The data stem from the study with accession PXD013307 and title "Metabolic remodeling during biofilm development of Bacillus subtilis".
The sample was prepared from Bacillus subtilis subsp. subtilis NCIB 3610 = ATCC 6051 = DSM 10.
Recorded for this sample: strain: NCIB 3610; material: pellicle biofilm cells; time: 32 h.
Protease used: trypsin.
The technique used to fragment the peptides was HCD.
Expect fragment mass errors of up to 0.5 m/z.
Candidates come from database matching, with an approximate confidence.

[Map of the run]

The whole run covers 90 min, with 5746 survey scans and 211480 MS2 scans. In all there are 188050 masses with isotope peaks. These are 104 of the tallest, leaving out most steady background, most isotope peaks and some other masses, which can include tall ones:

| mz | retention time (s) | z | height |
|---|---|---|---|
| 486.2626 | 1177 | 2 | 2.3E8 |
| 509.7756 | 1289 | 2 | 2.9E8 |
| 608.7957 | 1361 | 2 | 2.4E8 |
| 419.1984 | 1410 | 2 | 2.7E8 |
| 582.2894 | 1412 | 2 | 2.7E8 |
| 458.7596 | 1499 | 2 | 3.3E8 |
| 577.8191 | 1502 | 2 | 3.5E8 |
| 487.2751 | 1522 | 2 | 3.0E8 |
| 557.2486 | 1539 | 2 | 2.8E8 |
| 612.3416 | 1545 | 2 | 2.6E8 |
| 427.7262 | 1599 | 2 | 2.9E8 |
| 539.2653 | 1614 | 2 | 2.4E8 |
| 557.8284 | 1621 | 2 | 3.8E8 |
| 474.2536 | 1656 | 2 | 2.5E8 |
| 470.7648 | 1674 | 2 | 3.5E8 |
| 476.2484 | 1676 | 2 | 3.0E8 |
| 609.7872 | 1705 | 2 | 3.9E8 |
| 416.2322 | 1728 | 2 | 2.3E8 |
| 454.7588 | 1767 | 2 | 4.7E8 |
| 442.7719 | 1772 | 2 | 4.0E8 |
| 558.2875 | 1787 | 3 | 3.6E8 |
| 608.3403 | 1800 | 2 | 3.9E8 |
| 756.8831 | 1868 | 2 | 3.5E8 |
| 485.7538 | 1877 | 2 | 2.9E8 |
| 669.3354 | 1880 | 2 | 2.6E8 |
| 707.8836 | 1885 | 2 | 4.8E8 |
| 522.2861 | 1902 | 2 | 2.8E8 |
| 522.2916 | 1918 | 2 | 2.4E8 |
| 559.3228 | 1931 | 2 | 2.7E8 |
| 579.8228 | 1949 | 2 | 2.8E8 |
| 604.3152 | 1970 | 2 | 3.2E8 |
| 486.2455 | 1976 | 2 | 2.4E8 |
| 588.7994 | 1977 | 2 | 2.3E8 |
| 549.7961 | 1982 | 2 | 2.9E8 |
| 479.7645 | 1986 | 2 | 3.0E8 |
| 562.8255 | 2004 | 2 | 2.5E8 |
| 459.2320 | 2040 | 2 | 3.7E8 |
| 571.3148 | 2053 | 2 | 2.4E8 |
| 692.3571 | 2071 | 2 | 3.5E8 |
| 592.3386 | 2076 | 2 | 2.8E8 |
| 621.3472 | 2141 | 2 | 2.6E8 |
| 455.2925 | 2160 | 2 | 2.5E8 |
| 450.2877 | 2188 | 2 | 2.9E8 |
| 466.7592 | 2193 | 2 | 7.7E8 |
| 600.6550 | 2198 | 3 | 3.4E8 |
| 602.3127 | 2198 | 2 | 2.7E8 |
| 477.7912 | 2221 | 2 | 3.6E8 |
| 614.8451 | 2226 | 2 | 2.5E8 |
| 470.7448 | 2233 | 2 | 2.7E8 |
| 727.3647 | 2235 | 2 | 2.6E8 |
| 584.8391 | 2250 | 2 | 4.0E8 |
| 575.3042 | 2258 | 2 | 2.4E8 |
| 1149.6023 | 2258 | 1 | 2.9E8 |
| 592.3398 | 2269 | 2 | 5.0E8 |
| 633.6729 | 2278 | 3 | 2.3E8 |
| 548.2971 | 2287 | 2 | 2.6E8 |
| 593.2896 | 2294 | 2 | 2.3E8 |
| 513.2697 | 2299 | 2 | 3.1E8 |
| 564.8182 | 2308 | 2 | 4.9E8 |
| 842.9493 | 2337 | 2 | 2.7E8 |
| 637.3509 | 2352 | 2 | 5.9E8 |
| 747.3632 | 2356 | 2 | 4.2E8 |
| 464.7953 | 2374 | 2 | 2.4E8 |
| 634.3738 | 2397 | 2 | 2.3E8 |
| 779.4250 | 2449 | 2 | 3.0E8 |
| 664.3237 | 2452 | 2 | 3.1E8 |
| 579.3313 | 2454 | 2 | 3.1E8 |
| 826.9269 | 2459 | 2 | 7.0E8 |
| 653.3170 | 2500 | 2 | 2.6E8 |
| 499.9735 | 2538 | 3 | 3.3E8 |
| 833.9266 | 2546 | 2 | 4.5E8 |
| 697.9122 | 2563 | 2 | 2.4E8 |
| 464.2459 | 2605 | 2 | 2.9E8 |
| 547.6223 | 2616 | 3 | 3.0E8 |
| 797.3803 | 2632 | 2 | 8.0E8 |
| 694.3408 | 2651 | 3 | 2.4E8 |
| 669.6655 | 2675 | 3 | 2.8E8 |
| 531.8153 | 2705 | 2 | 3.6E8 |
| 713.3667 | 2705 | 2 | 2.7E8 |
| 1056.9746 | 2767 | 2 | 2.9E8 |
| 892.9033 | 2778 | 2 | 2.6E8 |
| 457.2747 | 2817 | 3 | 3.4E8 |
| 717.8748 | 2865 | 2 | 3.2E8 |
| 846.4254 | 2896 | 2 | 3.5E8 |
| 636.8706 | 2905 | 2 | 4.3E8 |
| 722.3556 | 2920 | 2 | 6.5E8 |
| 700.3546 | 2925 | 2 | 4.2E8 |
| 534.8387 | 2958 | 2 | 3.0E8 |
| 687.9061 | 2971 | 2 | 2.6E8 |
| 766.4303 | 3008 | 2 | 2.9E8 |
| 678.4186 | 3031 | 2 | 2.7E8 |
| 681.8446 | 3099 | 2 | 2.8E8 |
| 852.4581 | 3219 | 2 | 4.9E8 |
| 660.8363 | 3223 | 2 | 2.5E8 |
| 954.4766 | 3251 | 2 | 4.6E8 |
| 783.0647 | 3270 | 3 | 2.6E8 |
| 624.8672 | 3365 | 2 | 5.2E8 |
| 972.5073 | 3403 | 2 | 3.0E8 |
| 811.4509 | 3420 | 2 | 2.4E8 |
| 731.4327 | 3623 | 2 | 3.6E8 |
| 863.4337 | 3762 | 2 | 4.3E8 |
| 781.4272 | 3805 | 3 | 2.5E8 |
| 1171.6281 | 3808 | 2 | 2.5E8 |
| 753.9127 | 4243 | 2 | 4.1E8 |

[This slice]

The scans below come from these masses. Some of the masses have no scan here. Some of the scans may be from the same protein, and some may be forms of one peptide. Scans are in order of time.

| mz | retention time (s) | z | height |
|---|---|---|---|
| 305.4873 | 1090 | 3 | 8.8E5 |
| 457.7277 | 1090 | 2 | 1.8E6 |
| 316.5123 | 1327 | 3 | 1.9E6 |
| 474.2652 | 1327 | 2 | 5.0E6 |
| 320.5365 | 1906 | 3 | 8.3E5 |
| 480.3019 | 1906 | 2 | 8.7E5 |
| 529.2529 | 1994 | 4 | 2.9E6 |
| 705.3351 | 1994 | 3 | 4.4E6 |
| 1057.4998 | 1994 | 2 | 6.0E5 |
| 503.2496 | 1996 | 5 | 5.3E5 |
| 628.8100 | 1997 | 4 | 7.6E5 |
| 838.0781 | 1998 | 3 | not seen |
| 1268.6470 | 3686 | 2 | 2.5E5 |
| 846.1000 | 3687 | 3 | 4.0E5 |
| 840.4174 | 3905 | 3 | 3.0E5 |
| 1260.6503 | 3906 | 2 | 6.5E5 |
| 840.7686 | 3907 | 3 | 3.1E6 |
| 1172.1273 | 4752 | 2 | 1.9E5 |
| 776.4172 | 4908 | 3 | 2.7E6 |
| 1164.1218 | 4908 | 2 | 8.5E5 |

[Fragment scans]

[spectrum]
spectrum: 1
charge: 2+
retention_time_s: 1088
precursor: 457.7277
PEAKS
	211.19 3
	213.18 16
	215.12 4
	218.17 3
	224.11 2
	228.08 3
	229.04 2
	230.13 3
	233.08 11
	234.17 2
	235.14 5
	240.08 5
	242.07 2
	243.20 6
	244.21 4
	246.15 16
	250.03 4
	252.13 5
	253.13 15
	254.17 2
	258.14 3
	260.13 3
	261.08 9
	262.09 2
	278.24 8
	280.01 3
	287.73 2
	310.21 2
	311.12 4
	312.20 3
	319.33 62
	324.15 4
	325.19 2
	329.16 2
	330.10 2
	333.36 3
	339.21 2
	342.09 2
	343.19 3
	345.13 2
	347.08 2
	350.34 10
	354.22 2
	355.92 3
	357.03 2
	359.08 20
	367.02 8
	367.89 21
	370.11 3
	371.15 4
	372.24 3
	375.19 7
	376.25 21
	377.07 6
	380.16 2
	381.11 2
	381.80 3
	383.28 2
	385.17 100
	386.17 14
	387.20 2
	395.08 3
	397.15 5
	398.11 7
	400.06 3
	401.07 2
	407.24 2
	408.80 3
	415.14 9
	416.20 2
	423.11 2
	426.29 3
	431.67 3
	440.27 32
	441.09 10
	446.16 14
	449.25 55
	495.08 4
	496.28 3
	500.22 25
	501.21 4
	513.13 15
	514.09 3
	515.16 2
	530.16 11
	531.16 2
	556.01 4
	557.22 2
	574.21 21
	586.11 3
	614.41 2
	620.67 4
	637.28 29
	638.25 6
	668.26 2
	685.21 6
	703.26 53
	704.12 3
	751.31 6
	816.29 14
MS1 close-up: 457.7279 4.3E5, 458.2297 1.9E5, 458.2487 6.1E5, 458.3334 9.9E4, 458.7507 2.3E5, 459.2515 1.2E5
Peaks accounted for: 385.17 [y3], 319.33 [y5²⁺], 637.28 [y5], 500.22 [y4], 376.25 [y6²⁺], 513.13 [b4-NH3], 386.17 [y3 13C], 530.16 [b4], 415.14 [b3], 261.08 [b2-NH3], 398.11 [b3-NH3], 638.25 [y5 13C], 751.31 [y6], 397.15 [b3-H2O], 501.21 [y4 13C], 260.13 [b2-H2O], 514.09 [b4-NH3 13C], 416.20 [b3 13C], 531.16 [b4 13C]
Rank 1: YNHDPLR
Confidence: 99%
Alternative assignments: none close
From: SsrA-binding protein (smpB, O32230)

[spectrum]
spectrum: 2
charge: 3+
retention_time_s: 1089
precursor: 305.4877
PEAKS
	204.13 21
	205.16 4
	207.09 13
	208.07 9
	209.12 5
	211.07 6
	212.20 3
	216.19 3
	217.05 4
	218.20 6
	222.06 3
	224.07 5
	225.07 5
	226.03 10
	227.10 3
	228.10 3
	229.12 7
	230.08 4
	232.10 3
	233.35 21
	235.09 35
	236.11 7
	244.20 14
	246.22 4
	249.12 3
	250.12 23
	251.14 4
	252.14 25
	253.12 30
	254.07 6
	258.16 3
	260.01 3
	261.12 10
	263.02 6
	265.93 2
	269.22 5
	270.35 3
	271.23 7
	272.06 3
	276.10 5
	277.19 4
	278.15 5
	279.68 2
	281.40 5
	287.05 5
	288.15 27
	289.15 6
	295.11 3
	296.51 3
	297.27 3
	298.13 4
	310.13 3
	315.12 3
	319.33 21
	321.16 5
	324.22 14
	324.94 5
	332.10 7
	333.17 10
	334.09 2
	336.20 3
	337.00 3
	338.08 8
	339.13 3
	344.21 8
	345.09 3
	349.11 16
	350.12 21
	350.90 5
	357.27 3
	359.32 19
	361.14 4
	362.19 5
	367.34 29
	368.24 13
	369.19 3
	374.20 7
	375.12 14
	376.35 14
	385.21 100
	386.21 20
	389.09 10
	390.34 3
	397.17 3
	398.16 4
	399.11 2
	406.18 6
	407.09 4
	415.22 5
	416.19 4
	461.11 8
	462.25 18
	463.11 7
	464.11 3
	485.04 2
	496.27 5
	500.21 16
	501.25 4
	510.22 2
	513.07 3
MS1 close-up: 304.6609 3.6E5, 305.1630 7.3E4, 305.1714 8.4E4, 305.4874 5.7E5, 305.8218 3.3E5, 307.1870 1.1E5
Same neutral mass as scan 1, in a different charge state and at about the same time. Shared peaks include that scan's y3, y4, y5²⁺ and y6²⁺.
Peaks accounted for: 385.21 [y3], 288.15 [y2], 250.12 [a2], 319.33 [y5²⁺], 386.21 [y3 13C], 500.21 [y4], 376.35 [y6²⁺], 501.25 [y4 13C]
Rank 1: YNHDPLR
Confidence: 95%
Alternative assignments: none close
From: SsrA-binding protein (smpB, O32230)

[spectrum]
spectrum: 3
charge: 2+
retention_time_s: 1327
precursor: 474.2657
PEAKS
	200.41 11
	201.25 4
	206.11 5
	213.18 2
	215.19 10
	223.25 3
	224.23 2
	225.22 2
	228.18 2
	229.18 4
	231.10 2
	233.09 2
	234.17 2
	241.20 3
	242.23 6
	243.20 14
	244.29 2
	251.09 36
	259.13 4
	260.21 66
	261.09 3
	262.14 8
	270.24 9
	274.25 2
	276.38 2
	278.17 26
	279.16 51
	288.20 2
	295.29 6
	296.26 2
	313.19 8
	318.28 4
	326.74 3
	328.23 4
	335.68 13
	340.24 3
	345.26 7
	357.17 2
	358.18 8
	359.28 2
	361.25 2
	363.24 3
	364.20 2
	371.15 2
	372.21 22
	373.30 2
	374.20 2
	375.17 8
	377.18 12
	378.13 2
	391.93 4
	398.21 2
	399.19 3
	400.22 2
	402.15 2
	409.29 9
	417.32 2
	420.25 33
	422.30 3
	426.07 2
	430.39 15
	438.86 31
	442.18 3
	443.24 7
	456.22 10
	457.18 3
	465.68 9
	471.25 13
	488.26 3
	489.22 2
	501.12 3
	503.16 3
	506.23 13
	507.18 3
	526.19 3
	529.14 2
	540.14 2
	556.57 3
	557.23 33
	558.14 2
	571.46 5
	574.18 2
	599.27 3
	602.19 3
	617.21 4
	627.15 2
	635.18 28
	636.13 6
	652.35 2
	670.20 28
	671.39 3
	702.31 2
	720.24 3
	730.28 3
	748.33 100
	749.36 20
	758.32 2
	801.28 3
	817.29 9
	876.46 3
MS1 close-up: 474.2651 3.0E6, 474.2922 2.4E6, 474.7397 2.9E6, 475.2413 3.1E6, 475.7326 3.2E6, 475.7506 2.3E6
Peaks accounted for: 748.33 [y6], 260.21 [y2-H2O], 438.86 [y7²⁺], 670.20 [b6], 635.18 [y5], 278.17 [y2], 749.36 [y6 13C], 335.68 [b6²⁺], 506.23 [y4], 377.18 [y3], 313.19 [b3], 295.29 [b3-H2O], 636.13 [y5 13C], 617.21 [y5-H2O], 671.39 [b6 13C], 876.46 [y7], 488.26 [y4-H2O], 442.18 [b4], 507.18 [y4 13C], 801.28 [b7], 730.28 [y6-H2O], 652.35 [b6-H2O], 378.13 [y3 13C]
Rank 1: AKLEEVMK
Confidence: 99%
Alternative assignments: none close
From: Pyrimidine-nucleoside phosphorylase (pdp, P39142)

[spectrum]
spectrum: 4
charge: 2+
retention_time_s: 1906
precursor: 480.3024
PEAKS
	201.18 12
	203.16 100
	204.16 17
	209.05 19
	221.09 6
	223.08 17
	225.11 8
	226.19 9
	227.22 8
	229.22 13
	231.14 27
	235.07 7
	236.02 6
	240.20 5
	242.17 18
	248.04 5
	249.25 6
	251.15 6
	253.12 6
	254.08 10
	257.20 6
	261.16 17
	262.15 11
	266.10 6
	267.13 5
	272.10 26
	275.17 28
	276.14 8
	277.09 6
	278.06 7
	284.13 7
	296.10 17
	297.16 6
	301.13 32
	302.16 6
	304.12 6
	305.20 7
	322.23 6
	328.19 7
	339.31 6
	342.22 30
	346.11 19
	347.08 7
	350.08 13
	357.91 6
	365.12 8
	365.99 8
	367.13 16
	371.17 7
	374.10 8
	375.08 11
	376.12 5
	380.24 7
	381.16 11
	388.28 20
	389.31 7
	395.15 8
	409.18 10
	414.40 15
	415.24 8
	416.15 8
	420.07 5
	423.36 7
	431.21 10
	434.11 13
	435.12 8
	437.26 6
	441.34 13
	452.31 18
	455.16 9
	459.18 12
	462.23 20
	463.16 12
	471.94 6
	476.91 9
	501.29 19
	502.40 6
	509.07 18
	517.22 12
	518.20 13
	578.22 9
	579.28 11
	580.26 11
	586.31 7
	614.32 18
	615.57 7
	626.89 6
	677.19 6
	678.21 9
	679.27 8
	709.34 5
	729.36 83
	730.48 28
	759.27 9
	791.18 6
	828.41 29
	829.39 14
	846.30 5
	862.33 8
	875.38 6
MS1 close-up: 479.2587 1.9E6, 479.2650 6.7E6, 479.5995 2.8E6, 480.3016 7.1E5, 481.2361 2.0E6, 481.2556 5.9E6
Peaks accounted for: 203.16 [a2], 729.36 [y6], 828.41 [y7], 730.48 [y6 13C], 275.17 [y2], 231.14 [b2], 388.28 [y3], 501.29 [y4], 346.11 [b3], 614.32 [y5], 829.39 [y7 13C], 459.18 [b4], 328.19 [b3-H2O], 389.31 [y3 13C], 371.17 [y3-NH3], 257.20 [y2-H2O], 502.40 [y4 13C]
Rank 1: MVDIIIKK
Confidence: 99%
Alternative assignments: none close
From: Pyrimidine-nucleoside phosphorylase (pdp, P39142)

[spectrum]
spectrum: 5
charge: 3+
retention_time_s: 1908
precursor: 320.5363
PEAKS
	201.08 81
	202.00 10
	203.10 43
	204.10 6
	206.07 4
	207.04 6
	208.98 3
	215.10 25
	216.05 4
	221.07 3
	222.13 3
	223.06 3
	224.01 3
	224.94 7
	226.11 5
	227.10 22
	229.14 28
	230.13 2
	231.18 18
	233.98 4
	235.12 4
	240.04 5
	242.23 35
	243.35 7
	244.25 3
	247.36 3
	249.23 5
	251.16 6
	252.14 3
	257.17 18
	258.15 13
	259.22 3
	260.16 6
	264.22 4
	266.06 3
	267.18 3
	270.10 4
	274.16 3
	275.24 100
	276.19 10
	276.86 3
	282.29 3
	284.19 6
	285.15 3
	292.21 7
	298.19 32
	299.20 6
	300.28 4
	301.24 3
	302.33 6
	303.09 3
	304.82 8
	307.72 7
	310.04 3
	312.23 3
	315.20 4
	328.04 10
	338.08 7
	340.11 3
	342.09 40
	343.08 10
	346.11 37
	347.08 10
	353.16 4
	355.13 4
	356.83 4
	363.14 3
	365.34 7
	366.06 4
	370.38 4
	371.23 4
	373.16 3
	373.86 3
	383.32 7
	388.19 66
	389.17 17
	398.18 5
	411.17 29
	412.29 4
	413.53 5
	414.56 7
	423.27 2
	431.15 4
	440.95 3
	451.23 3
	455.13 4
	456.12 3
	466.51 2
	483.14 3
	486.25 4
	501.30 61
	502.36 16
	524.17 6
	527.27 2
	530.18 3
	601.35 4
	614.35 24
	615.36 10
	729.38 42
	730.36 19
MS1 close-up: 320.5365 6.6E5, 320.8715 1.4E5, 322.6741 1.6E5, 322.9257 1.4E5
Same neutral mass as scan 4, at another charge and at about the same time. Shared peaks include that scan's b2, b3, y2, y3, y4, y5 and y6.
Peaks accounted for: 275.24 [y2], 388.19 [y3], 501.30 [y4], 203.10 [a2], 729.38 [y6], 346.11 [b3], 614.35 [y5], 730.36 [y6 13C], 257.17 [y2-H2O], 231.18 [b2], 389.17 [y3 13C], 502.36 [y4 13C], 615.36 [y5 13C], 328.04 [b3-H2O]
Rank 1: MVDIIIKK
Confidence: 98%
Alternative assignments: none close
From: Pyrimidine-nucleoside phosphorylase (pdp, P39142)

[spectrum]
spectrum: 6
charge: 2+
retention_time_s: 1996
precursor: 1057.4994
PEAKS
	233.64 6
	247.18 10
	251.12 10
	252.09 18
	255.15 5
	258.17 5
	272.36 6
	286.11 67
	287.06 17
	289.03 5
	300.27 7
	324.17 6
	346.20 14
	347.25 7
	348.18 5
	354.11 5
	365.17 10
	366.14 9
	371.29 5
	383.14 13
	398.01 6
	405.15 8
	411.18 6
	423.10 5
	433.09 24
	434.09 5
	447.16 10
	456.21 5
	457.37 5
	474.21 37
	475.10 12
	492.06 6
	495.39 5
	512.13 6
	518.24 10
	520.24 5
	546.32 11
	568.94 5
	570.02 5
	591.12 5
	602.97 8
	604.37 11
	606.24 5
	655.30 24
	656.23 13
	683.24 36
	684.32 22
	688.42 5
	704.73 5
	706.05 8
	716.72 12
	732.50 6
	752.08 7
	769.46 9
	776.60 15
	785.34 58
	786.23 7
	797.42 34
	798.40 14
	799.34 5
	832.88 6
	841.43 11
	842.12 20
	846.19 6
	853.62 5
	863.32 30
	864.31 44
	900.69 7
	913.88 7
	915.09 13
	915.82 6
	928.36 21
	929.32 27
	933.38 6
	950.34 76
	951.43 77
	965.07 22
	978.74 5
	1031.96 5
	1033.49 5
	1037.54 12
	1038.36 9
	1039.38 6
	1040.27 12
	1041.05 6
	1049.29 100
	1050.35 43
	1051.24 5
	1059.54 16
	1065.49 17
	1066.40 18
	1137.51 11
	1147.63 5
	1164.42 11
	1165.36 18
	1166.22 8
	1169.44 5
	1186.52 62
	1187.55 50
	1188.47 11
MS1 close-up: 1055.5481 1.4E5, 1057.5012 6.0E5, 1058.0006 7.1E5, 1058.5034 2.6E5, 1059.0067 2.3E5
Peaks accounted for: 1049.29 [y9], 950.34 [y8], 286.11 [b3], 1186.52 [y10], 785.34 [y13²⁺], 1187.55 [y10 13C], 1050.35 [y9 13C], 474.21 [y4], 683.24 [b6], 797.42 [b7], 863.32 [y7], 433.09 [b4], 655.30 [a6], 928.36 [b8], 1065.49 [b9], 798.40 [b7 13C], 346.20 [y3], 915.09 [y15²⁺], 475.10 [y4 13C], 546.32 [b5], 841.43 [y14²⁺], 1164.42 [b10], 518.24 [a5], 405.15 [a4], 933.38 [y8-NH3], 289.03 [y2], 434.09 [b4 13C], 456.21 [y4-H2O], 1169.44 [y10-NH3], 258.17 [a3]
Rank 1: GEVFLHNMHVSPYEQGNR
Confidence: 99%
Alternative assignments: none close
From: SsrA-binding protein (smpB, O32230)

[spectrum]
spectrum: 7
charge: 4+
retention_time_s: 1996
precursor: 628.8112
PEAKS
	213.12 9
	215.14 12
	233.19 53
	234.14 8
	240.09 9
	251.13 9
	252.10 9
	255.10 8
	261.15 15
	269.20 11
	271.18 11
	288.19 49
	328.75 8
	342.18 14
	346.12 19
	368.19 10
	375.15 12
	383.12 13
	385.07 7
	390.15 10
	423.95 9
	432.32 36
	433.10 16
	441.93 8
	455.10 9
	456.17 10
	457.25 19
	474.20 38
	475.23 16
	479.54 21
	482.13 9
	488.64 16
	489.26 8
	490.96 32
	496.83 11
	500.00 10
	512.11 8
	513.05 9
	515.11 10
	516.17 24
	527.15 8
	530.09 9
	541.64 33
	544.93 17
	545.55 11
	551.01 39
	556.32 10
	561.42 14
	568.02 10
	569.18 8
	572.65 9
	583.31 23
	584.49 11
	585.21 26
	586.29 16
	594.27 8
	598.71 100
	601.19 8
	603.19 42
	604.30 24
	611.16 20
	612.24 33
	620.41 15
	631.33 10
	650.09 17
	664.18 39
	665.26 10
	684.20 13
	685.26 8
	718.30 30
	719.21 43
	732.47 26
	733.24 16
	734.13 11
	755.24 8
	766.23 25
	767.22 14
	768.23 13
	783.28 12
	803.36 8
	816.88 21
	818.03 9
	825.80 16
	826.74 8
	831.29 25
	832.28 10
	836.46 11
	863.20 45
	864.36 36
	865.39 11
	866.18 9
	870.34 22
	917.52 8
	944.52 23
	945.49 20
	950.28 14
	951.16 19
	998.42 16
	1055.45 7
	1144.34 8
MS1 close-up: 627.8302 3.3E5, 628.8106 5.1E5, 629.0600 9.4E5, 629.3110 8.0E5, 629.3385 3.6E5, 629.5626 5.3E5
Relative to scan 6, the neutral mass is about 398.23 Da heavier. Recurring here: scan 6's y3, y4, y7 and y8. Moved by the same mass: scan 6's b3 to 684.20 (b6 here), b4 to 831.29 (b7 here), b5 to 944.52 (b8 here).
Peaks accounted for: 598.71 [b10²⁺], 863.20 [y7], 603.19 [y5], 664.18 [b11²⁺], 474.20 [y4], 432.32 [y7²⁺], 541.64 [b9²⁺], 585.21 [b5 or y5-H2O], 732.47 [b12²⁺], 831.29 [b7], 766.23 [y6], 944.52 [b8], 346.12 [y3], 475.23 [y4 13C], 950.28 [y8], 767.22 [y6 13C], 684.20 [b6], 832.28 [b7 13C], 456.17 [b4 or y4-H2O], 803.36 [a7], 594.27 [y10²⁺]
Rank 1: IERGEVFLHNMHVSPYEQGNR
Confidence: 99%
Alternative assignments: none close
From: SsrA-binding protein (smpB, O32230)

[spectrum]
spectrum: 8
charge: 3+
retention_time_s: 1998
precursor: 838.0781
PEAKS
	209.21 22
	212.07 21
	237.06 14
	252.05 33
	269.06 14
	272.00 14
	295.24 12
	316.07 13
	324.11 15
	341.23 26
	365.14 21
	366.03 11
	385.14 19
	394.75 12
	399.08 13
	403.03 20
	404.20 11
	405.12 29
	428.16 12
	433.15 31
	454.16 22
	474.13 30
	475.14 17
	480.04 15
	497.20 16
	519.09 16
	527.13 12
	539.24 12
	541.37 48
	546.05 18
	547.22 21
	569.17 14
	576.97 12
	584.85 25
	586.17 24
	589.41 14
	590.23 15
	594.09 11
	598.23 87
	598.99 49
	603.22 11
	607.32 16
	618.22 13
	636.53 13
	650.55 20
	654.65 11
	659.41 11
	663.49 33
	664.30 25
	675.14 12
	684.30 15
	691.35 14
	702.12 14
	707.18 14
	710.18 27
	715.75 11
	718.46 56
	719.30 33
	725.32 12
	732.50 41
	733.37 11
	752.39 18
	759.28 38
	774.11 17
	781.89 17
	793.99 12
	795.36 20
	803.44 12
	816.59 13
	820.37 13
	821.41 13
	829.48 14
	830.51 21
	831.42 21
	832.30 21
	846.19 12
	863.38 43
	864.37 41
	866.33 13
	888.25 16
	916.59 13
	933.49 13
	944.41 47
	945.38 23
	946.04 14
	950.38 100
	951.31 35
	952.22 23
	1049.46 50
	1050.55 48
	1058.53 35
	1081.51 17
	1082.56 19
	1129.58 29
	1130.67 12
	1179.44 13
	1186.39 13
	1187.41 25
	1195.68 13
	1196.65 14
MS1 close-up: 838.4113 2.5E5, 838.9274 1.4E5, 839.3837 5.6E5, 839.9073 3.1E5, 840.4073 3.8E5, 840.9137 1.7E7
Same neutral mass as scan 7, at another charge and at about the same time. Recurring here: scan 7's b8, b9²⁺, b10²⁺, b12²⁺, y4, y5, y7 and y8.
Peaks accounted for: 950.38 [y8], 598.23 [b10²⁺], 1049.46 [y9], 541.37 [b9²⁺], 944.41 [b8], 863.38 [y7], 732.50 [b12²⁺], 951.31 [y8 13C], 474.13 [y4], 586.17 [y5-NH3], 945.38 [b8 13C], 781.89 [b13²⁺], 1081.51 [b9], 684.30 [b6], 399.08 [b3], 428.16 [a4], 659.41 [y11²⁺], 603.22 [y5]
Rank 1: IERGEVFLHNMHVSPYEQGNR
Confidence: 99%
Alternative assignments: none close
From: SsrA-binding protein (smpB, O32230)

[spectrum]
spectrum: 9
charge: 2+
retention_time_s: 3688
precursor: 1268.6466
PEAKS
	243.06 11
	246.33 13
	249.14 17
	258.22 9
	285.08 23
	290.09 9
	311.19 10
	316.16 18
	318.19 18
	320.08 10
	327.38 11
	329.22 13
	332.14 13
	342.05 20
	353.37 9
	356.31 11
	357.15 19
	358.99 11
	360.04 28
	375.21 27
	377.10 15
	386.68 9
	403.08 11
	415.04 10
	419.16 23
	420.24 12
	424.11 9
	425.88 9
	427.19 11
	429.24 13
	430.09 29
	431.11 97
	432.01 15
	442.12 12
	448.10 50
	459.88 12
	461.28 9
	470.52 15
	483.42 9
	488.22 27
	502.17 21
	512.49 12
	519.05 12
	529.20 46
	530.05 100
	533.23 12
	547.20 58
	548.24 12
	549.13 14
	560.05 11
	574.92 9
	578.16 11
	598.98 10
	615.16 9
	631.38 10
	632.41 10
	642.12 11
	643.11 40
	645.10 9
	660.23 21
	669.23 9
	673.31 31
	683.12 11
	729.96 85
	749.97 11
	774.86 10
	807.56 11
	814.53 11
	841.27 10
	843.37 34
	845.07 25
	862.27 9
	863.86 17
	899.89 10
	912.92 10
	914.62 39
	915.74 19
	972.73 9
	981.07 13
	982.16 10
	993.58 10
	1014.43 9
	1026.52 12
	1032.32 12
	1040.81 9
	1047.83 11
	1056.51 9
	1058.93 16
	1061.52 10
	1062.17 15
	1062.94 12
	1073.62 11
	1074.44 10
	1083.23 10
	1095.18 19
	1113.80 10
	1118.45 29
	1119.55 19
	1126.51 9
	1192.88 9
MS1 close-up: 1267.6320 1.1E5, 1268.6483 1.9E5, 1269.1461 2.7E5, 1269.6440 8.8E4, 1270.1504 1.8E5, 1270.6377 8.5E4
Peaks accounted for: 431.11 [b4-NH3], 547.20 [b5], 448.10 [b4], 529.20 [b5-H2O], 914.62 [y9], 843.37 [y8], 673.31 [y6], 1118.45 [y11], 430.09 [b4-H2O], 360.04 [b3-NH3], 488.22 [y4], 375.21 [y3], 660.23 [b6], 1119.55 [y11 13C], 915.74 [y9 13C], 357.15 [y3-H2O], 377.10 [b3], 432.01 [b4-NH3 13C], 548.24 [b5 13C], 358.99 [b3-H2O], 1061.52 [y10], 862.27 [b8]
Rank 1: QTM[Oxidation]AVISDMSQPLGFAIGNALEVK
Confidence: 99%
Alternative assignments: none close
From: Pyrimidine-nucleoside phosphorylase (pdp, P39142)

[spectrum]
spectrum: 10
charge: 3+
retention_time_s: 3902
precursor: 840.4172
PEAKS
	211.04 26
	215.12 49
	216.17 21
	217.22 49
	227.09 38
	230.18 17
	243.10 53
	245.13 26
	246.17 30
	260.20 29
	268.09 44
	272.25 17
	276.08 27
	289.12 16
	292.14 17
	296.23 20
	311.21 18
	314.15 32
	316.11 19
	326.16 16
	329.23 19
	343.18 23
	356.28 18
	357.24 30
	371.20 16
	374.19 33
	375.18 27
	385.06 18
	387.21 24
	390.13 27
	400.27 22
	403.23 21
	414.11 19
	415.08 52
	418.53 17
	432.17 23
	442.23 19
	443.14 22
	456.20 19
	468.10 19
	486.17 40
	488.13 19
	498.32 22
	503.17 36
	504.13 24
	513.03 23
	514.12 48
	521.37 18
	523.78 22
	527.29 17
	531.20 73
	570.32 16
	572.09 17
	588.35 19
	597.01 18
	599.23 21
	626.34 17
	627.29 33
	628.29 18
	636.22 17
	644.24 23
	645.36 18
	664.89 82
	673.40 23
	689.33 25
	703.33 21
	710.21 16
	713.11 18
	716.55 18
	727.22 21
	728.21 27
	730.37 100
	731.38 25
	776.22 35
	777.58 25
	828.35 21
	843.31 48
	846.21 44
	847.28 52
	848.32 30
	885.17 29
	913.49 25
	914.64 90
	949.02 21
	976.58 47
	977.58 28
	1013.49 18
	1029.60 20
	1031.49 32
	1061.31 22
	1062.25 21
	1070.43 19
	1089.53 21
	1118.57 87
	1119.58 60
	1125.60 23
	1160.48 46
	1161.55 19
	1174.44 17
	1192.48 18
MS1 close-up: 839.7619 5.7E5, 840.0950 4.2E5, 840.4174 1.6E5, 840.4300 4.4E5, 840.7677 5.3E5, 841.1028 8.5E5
Relative to scan 9, this peptide measures about 17.05 Da lighter. Shared peaks include that scan's y4, y6, y8, y9 and y11.
Peaks accounted for: 730.37 [y7], 914.64 [y9], 1118.57 [y11], 664.89 [y13²⁺], 1119.58 [y11 13C], 415.08 [b4], 843.31 [y8], 514.12 [b5], 846.21 [y16²⁺], 627.29 [b6], 246.17 [y2], 731.38 [y7 13C], 673.40 [y6], 316.11 [a3], 488.13 [y4], 628.29 [b6 13C], 1174.44 [b11-NH3]
Rank 1: [Gln->pyro-Glu]-QTMAVISDM[Oxidation]SQPLGFAIGNALEVK
Confidence: 85%
Alternative assignments: GGTEVHFGEFGIQALEASWITNR (5%)
The evidence is split between these peptides.
From: Pyrimidine-nucleoside phosphorylase (pdp, P39142)

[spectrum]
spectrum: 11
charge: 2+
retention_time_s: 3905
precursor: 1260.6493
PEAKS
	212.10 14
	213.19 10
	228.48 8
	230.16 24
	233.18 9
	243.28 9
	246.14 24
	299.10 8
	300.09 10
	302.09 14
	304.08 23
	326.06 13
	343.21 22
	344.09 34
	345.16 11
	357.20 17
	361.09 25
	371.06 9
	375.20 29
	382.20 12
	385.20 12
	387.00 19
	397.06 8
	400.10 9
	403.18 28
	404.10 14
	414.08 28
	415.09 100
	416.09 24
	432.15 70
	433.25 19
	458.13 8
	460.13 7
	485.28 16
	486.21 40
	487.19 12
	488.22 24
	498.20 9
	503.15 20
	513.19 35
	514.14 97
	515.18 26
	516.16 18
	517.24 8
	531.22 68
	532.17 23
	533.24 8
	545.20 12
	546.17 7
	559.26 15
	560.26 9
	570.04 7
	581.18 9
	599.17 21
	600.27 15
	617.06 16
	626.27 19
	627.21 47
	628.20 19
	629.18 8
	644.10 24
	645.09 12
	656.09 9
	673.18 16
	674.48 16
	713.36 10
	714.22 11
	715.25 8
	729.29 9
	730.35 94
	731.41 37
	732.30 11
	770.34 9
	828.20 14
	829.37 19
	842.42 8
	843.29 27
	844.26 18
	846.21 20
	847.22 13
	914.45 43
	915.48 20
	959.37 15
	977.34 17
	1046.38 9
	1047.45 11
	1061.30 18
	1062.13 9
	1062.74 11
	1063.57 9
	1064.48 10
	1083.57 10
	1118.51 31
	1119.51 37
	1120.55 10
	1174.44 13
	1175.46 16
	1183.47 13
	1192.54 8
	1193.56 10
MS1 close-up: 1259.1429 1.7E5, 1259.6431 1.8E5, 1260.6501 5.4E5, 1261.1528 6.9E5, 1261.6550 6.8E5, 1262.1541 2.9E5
Relative to scan 9, the neutral mass is about 15.99 Da lighter. Shared peaks include that scan's y3, y4, y8, y9 and y11. Shifted by that mass: that scan's b3 to 361.09, b4 to 432.15, b5 to 531.22, b8 to 846.21.
Peaks accounted for: 415.09 [b4-NH3], 514.14 [b5-NH3], 730.35 [y7], 432.15 [b4], 531.22 [b5], 627.21 [b6-NH3], 914.45 [y9], 513.19 [b5-H2O], 344.09 [b3-NH3], 1118.51 [y11], 375.20 [y3], 414.08 [b4-H2O], 843.29 [y8], 515.18 [b5-NH3 13C], 361.09 [b3], 416.09 [b4-NH3 13C], 230.16 [b2], 246.14 [y2], 488.22 [y4], 532.17 [b5 13C], 915.48 [y9 13C], 846.21 [b8], 628.20 [b6-NH3 13C], 626.27 [b6-H2O], 433.25 [b4 13C], 844.26 [y8 13C], 357.20 [y3-H2O], 977.34 [b9], 1175.46 [b11-NH3], 559.26 [y5], 959.37 [b9-H2O], 212.10 [b2-H2O], 847.22 [b8 13C], 1174.44 [b11-H2O], 714.22 [b7-NH3], 1047.45 [b10-NH3], 713.36 [y7-NH3 or b7-H2O], 1064.48 [b10], 1046.38 [b10-H2O], 1192.54 [b11]
Rank 1: QTMAVISDMSQPLGFAIGNALEVK
Confidence: 99%
Alternative assignments: none close
From: Pyrimidine-nucleoside phosphorylase (pdp, P39142)

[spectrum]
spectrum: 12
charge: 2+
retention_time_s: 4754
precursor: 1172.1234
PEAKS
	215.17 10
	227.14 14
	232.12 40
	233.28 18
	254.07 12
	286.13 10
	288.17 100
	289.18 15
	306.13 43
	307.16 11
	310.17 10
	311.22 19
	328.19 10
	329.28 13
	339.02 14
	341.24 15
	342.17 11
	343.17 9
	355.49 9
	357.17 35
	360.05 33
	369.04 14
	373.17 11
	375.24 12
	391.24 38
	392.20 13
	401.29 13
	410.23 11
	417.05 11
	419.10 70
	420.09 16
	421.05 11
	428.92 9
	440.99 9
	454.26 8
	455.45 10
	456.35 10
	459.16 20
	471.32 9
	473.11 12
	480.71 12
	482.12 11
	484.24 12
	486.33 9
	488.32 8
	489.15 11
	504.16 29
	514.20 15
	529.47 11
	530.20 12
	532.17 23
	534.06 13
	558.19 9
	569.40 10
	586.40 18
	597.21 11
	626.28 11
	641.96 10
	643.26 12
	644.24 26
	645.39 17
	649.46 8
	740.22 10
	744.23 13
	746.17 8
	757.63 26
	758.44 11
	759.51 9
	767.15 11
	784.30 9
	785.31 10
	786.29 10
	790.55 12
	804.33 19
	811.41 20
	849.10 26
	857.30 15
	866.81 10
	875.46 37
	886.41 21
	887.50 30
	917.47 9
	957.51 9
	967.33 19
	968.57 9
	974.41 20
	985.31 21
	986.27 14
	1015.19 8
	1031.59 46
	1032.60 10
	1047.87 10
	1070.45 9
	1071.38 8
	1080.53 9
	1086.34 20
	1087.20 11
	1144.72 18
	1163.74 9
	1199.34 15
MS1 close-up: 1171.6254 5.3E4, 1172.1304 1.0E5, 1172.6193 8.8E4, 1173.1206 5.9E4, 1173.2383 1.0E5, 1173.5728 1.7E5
Peaks accounted for: 1031.59 [y11], 232.12 [y2], 875.46 [y9], 357.17 [b4], 360.05 [y4], 974.41 [y10], 804.33 [y8], 586.40 [y6], 1144.72 [y12], 1032.60 [y11 13C], 785.31 [b8], 286.13 [y3-NH3], 957.51 [y10-NH3], 1070.45 [b11]
Rank 1: EAGVVSEIVADEIGVAAM[Oxidation]LLGAGR
Confidence: 90%
Alternative assignments: none close
From: Pyrimidine-nucleoside phosphorylase (pdp, P39142)

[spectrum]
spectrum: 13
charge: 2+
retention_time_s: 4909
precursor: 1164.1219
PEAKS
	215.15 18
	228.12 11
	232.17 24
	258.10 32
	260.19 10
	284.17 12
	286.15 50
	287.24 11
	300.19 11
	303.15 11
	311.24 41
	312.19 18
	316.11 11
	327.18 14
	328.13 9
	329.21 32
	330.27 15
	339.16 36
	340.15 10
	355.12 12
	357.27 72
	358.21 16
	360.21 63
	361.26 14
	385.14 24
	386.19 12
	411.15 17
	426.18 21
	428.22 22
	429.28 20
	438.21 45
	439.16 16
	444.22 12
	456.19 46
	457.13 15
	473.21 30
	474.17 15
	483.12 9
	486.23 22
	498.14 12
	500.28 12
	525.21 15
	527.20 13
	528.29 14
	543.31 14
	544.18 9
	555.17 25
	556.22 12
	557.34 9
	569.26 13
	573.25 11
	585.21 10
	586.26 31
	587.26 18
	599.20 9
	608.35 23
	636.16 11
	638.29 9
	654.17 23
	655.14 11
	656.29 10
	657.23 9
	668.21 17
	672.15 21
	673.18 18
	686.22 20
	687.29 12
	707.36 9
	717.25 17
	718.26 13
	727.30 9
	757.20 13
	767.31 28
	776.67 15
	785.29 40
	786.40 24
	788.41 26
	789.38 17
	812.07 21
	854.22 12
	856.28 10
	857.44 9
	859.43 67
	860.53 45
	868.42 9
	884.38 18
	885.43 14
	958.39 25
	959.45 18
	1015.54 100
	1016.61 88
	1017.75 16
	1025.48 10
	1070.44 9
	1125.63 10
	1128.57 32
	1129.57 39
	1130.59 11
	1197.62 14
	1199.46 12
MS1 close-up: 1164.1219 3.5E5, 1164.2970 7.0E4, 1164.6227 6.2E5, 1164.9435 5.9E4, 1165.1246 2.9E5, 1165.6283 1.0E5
Against scan 12, this peptide measures about 16.00 Da lighter. Recurring here: that scan's b4, b8, b11, y2, y4 and y6. Shifted by that mass: that scan's y8 to 788.41, y9 to 859.43, y10 to 958.39, y11 to 1015.54, y12 to 1128.57.
Peaks accounted for: 1015.54 [y11], 357.27 [b4], 859.43 [y9], 360.21 [y4], 286.15 [y3-NH3], 456.19 [b5], 860.53 [y9 13C], 438.21 [b5-H2O], 785.29 [b8], 339.16 [b4-H2O], 258.10 [b3], 1128.57 [y12], 586.26 [y6], 473.21 [y5], 767.31 [b8-H2O], 788.41 [y8], 958.39 [y10], 232.17 [y2], 786.40 [b8 13C], 654.17 [b7-H2O], 428.22 [a5], 672.15 [b7], 959.45 [y10 13C], 884.38 [b9], 717.25 [y7], 789.38 [y8 13C], 358.21 [b4 13C], 439.16 [b5-H2O 13C], 457.13 [b5 13C], 525.21 [b6-H2O], 361.26 [y4 13C], 543.31 [b6], 569.26 [y6-NH3], 1199.46 [b12], 303.15 [y3], 655.14 [b7-H2O 13C], 1070.44 [b11]
Rank 1: EAGVVSEIVADEIGVAAMLLGAGR
Confidence: 99%
Alternative assignments: none close
From: Pyrimidine-nucleoside phosphorylase (pdp, P39142)

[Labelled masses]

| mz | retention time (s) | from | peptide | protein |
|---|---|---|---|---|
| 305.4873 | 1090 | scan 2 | YNHDPLR | smpB |
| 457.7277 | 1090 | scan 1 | YNHDPLR | smpB |
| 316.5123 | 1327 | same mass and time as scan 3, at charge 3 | AKLEEVMK | pdp |
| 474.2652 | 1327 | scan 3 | AKLEEVMK | pdp |
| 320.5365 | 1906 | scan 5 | MVDIIIKK | pdp |
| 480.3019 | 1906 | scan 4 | MVDIIIKK | pdp |
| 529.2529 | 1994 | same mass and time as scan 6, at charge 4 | GEVFLHNMHVSPYEQGNR | smpB |
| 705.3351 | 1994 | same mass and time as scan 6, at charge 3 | GEVFLHNMHVSPYEQGNR | smpB |
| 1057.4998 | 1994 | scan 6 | GEVFLHNMHVSPYEQGNR | smpB |
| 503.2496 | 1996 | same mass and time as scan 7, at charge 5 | IERGEVFLHNMHVSPYEQGNR | smpB |
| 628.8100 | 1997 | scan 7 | IERGEVFLHNMHVSPYEQGNR | smpB |
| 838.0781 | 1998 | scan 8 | IERGEVFLHNMHVSPYEQGNR | smpB |
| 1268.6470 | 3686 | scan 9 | QTM[Oxidation]AVISDMSQPLGFAIGNALEVK | pdp |
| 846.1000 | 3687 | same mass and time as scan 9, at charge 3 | QTM[Oxidation]AVISDMSQPLGFAIGNALEVK | pdp |
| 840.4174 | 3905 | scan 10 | [Gln->pyro-Glu]-QTMAVISDM[Oxidation]SQPLGFAIGNALEVK | pdp |
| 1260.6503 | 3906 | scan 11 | QTMAVISDMSQPLGFAIGNALEVK | pdp |
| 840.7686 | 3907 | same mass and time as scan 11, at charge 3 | QTMAVISDMSQPLGFAIGNALEVK | pdp |
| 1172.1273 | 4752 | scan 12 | EAGVVSEIVADEIGVAAM[Oxidation]LLGAGR | pdp |
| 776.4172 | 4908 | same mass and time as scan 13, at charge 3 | EAGVVSEIVADEIGVAAMLLGAGR | pdp |
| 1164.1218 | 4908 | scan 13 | EAGVVSEIVADEIGVAAMLLGAGR | pdp |

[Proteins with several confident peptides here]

- Scans 1, 2, 6, 7 and 8: 3 peptides of SsrA-binding protein (smpB, O32230). These scans cover residues 53-80 of its 156 residues.
- Scans 3, 4, 5, 9, 10, 11, 12 and 13: 4 peptides of Pyrimidine-nucleoside phosphorylase (pdp, P39142). These scans cover residues 3-10, 231-254, 294-301 and 342-365 of its 433 residues.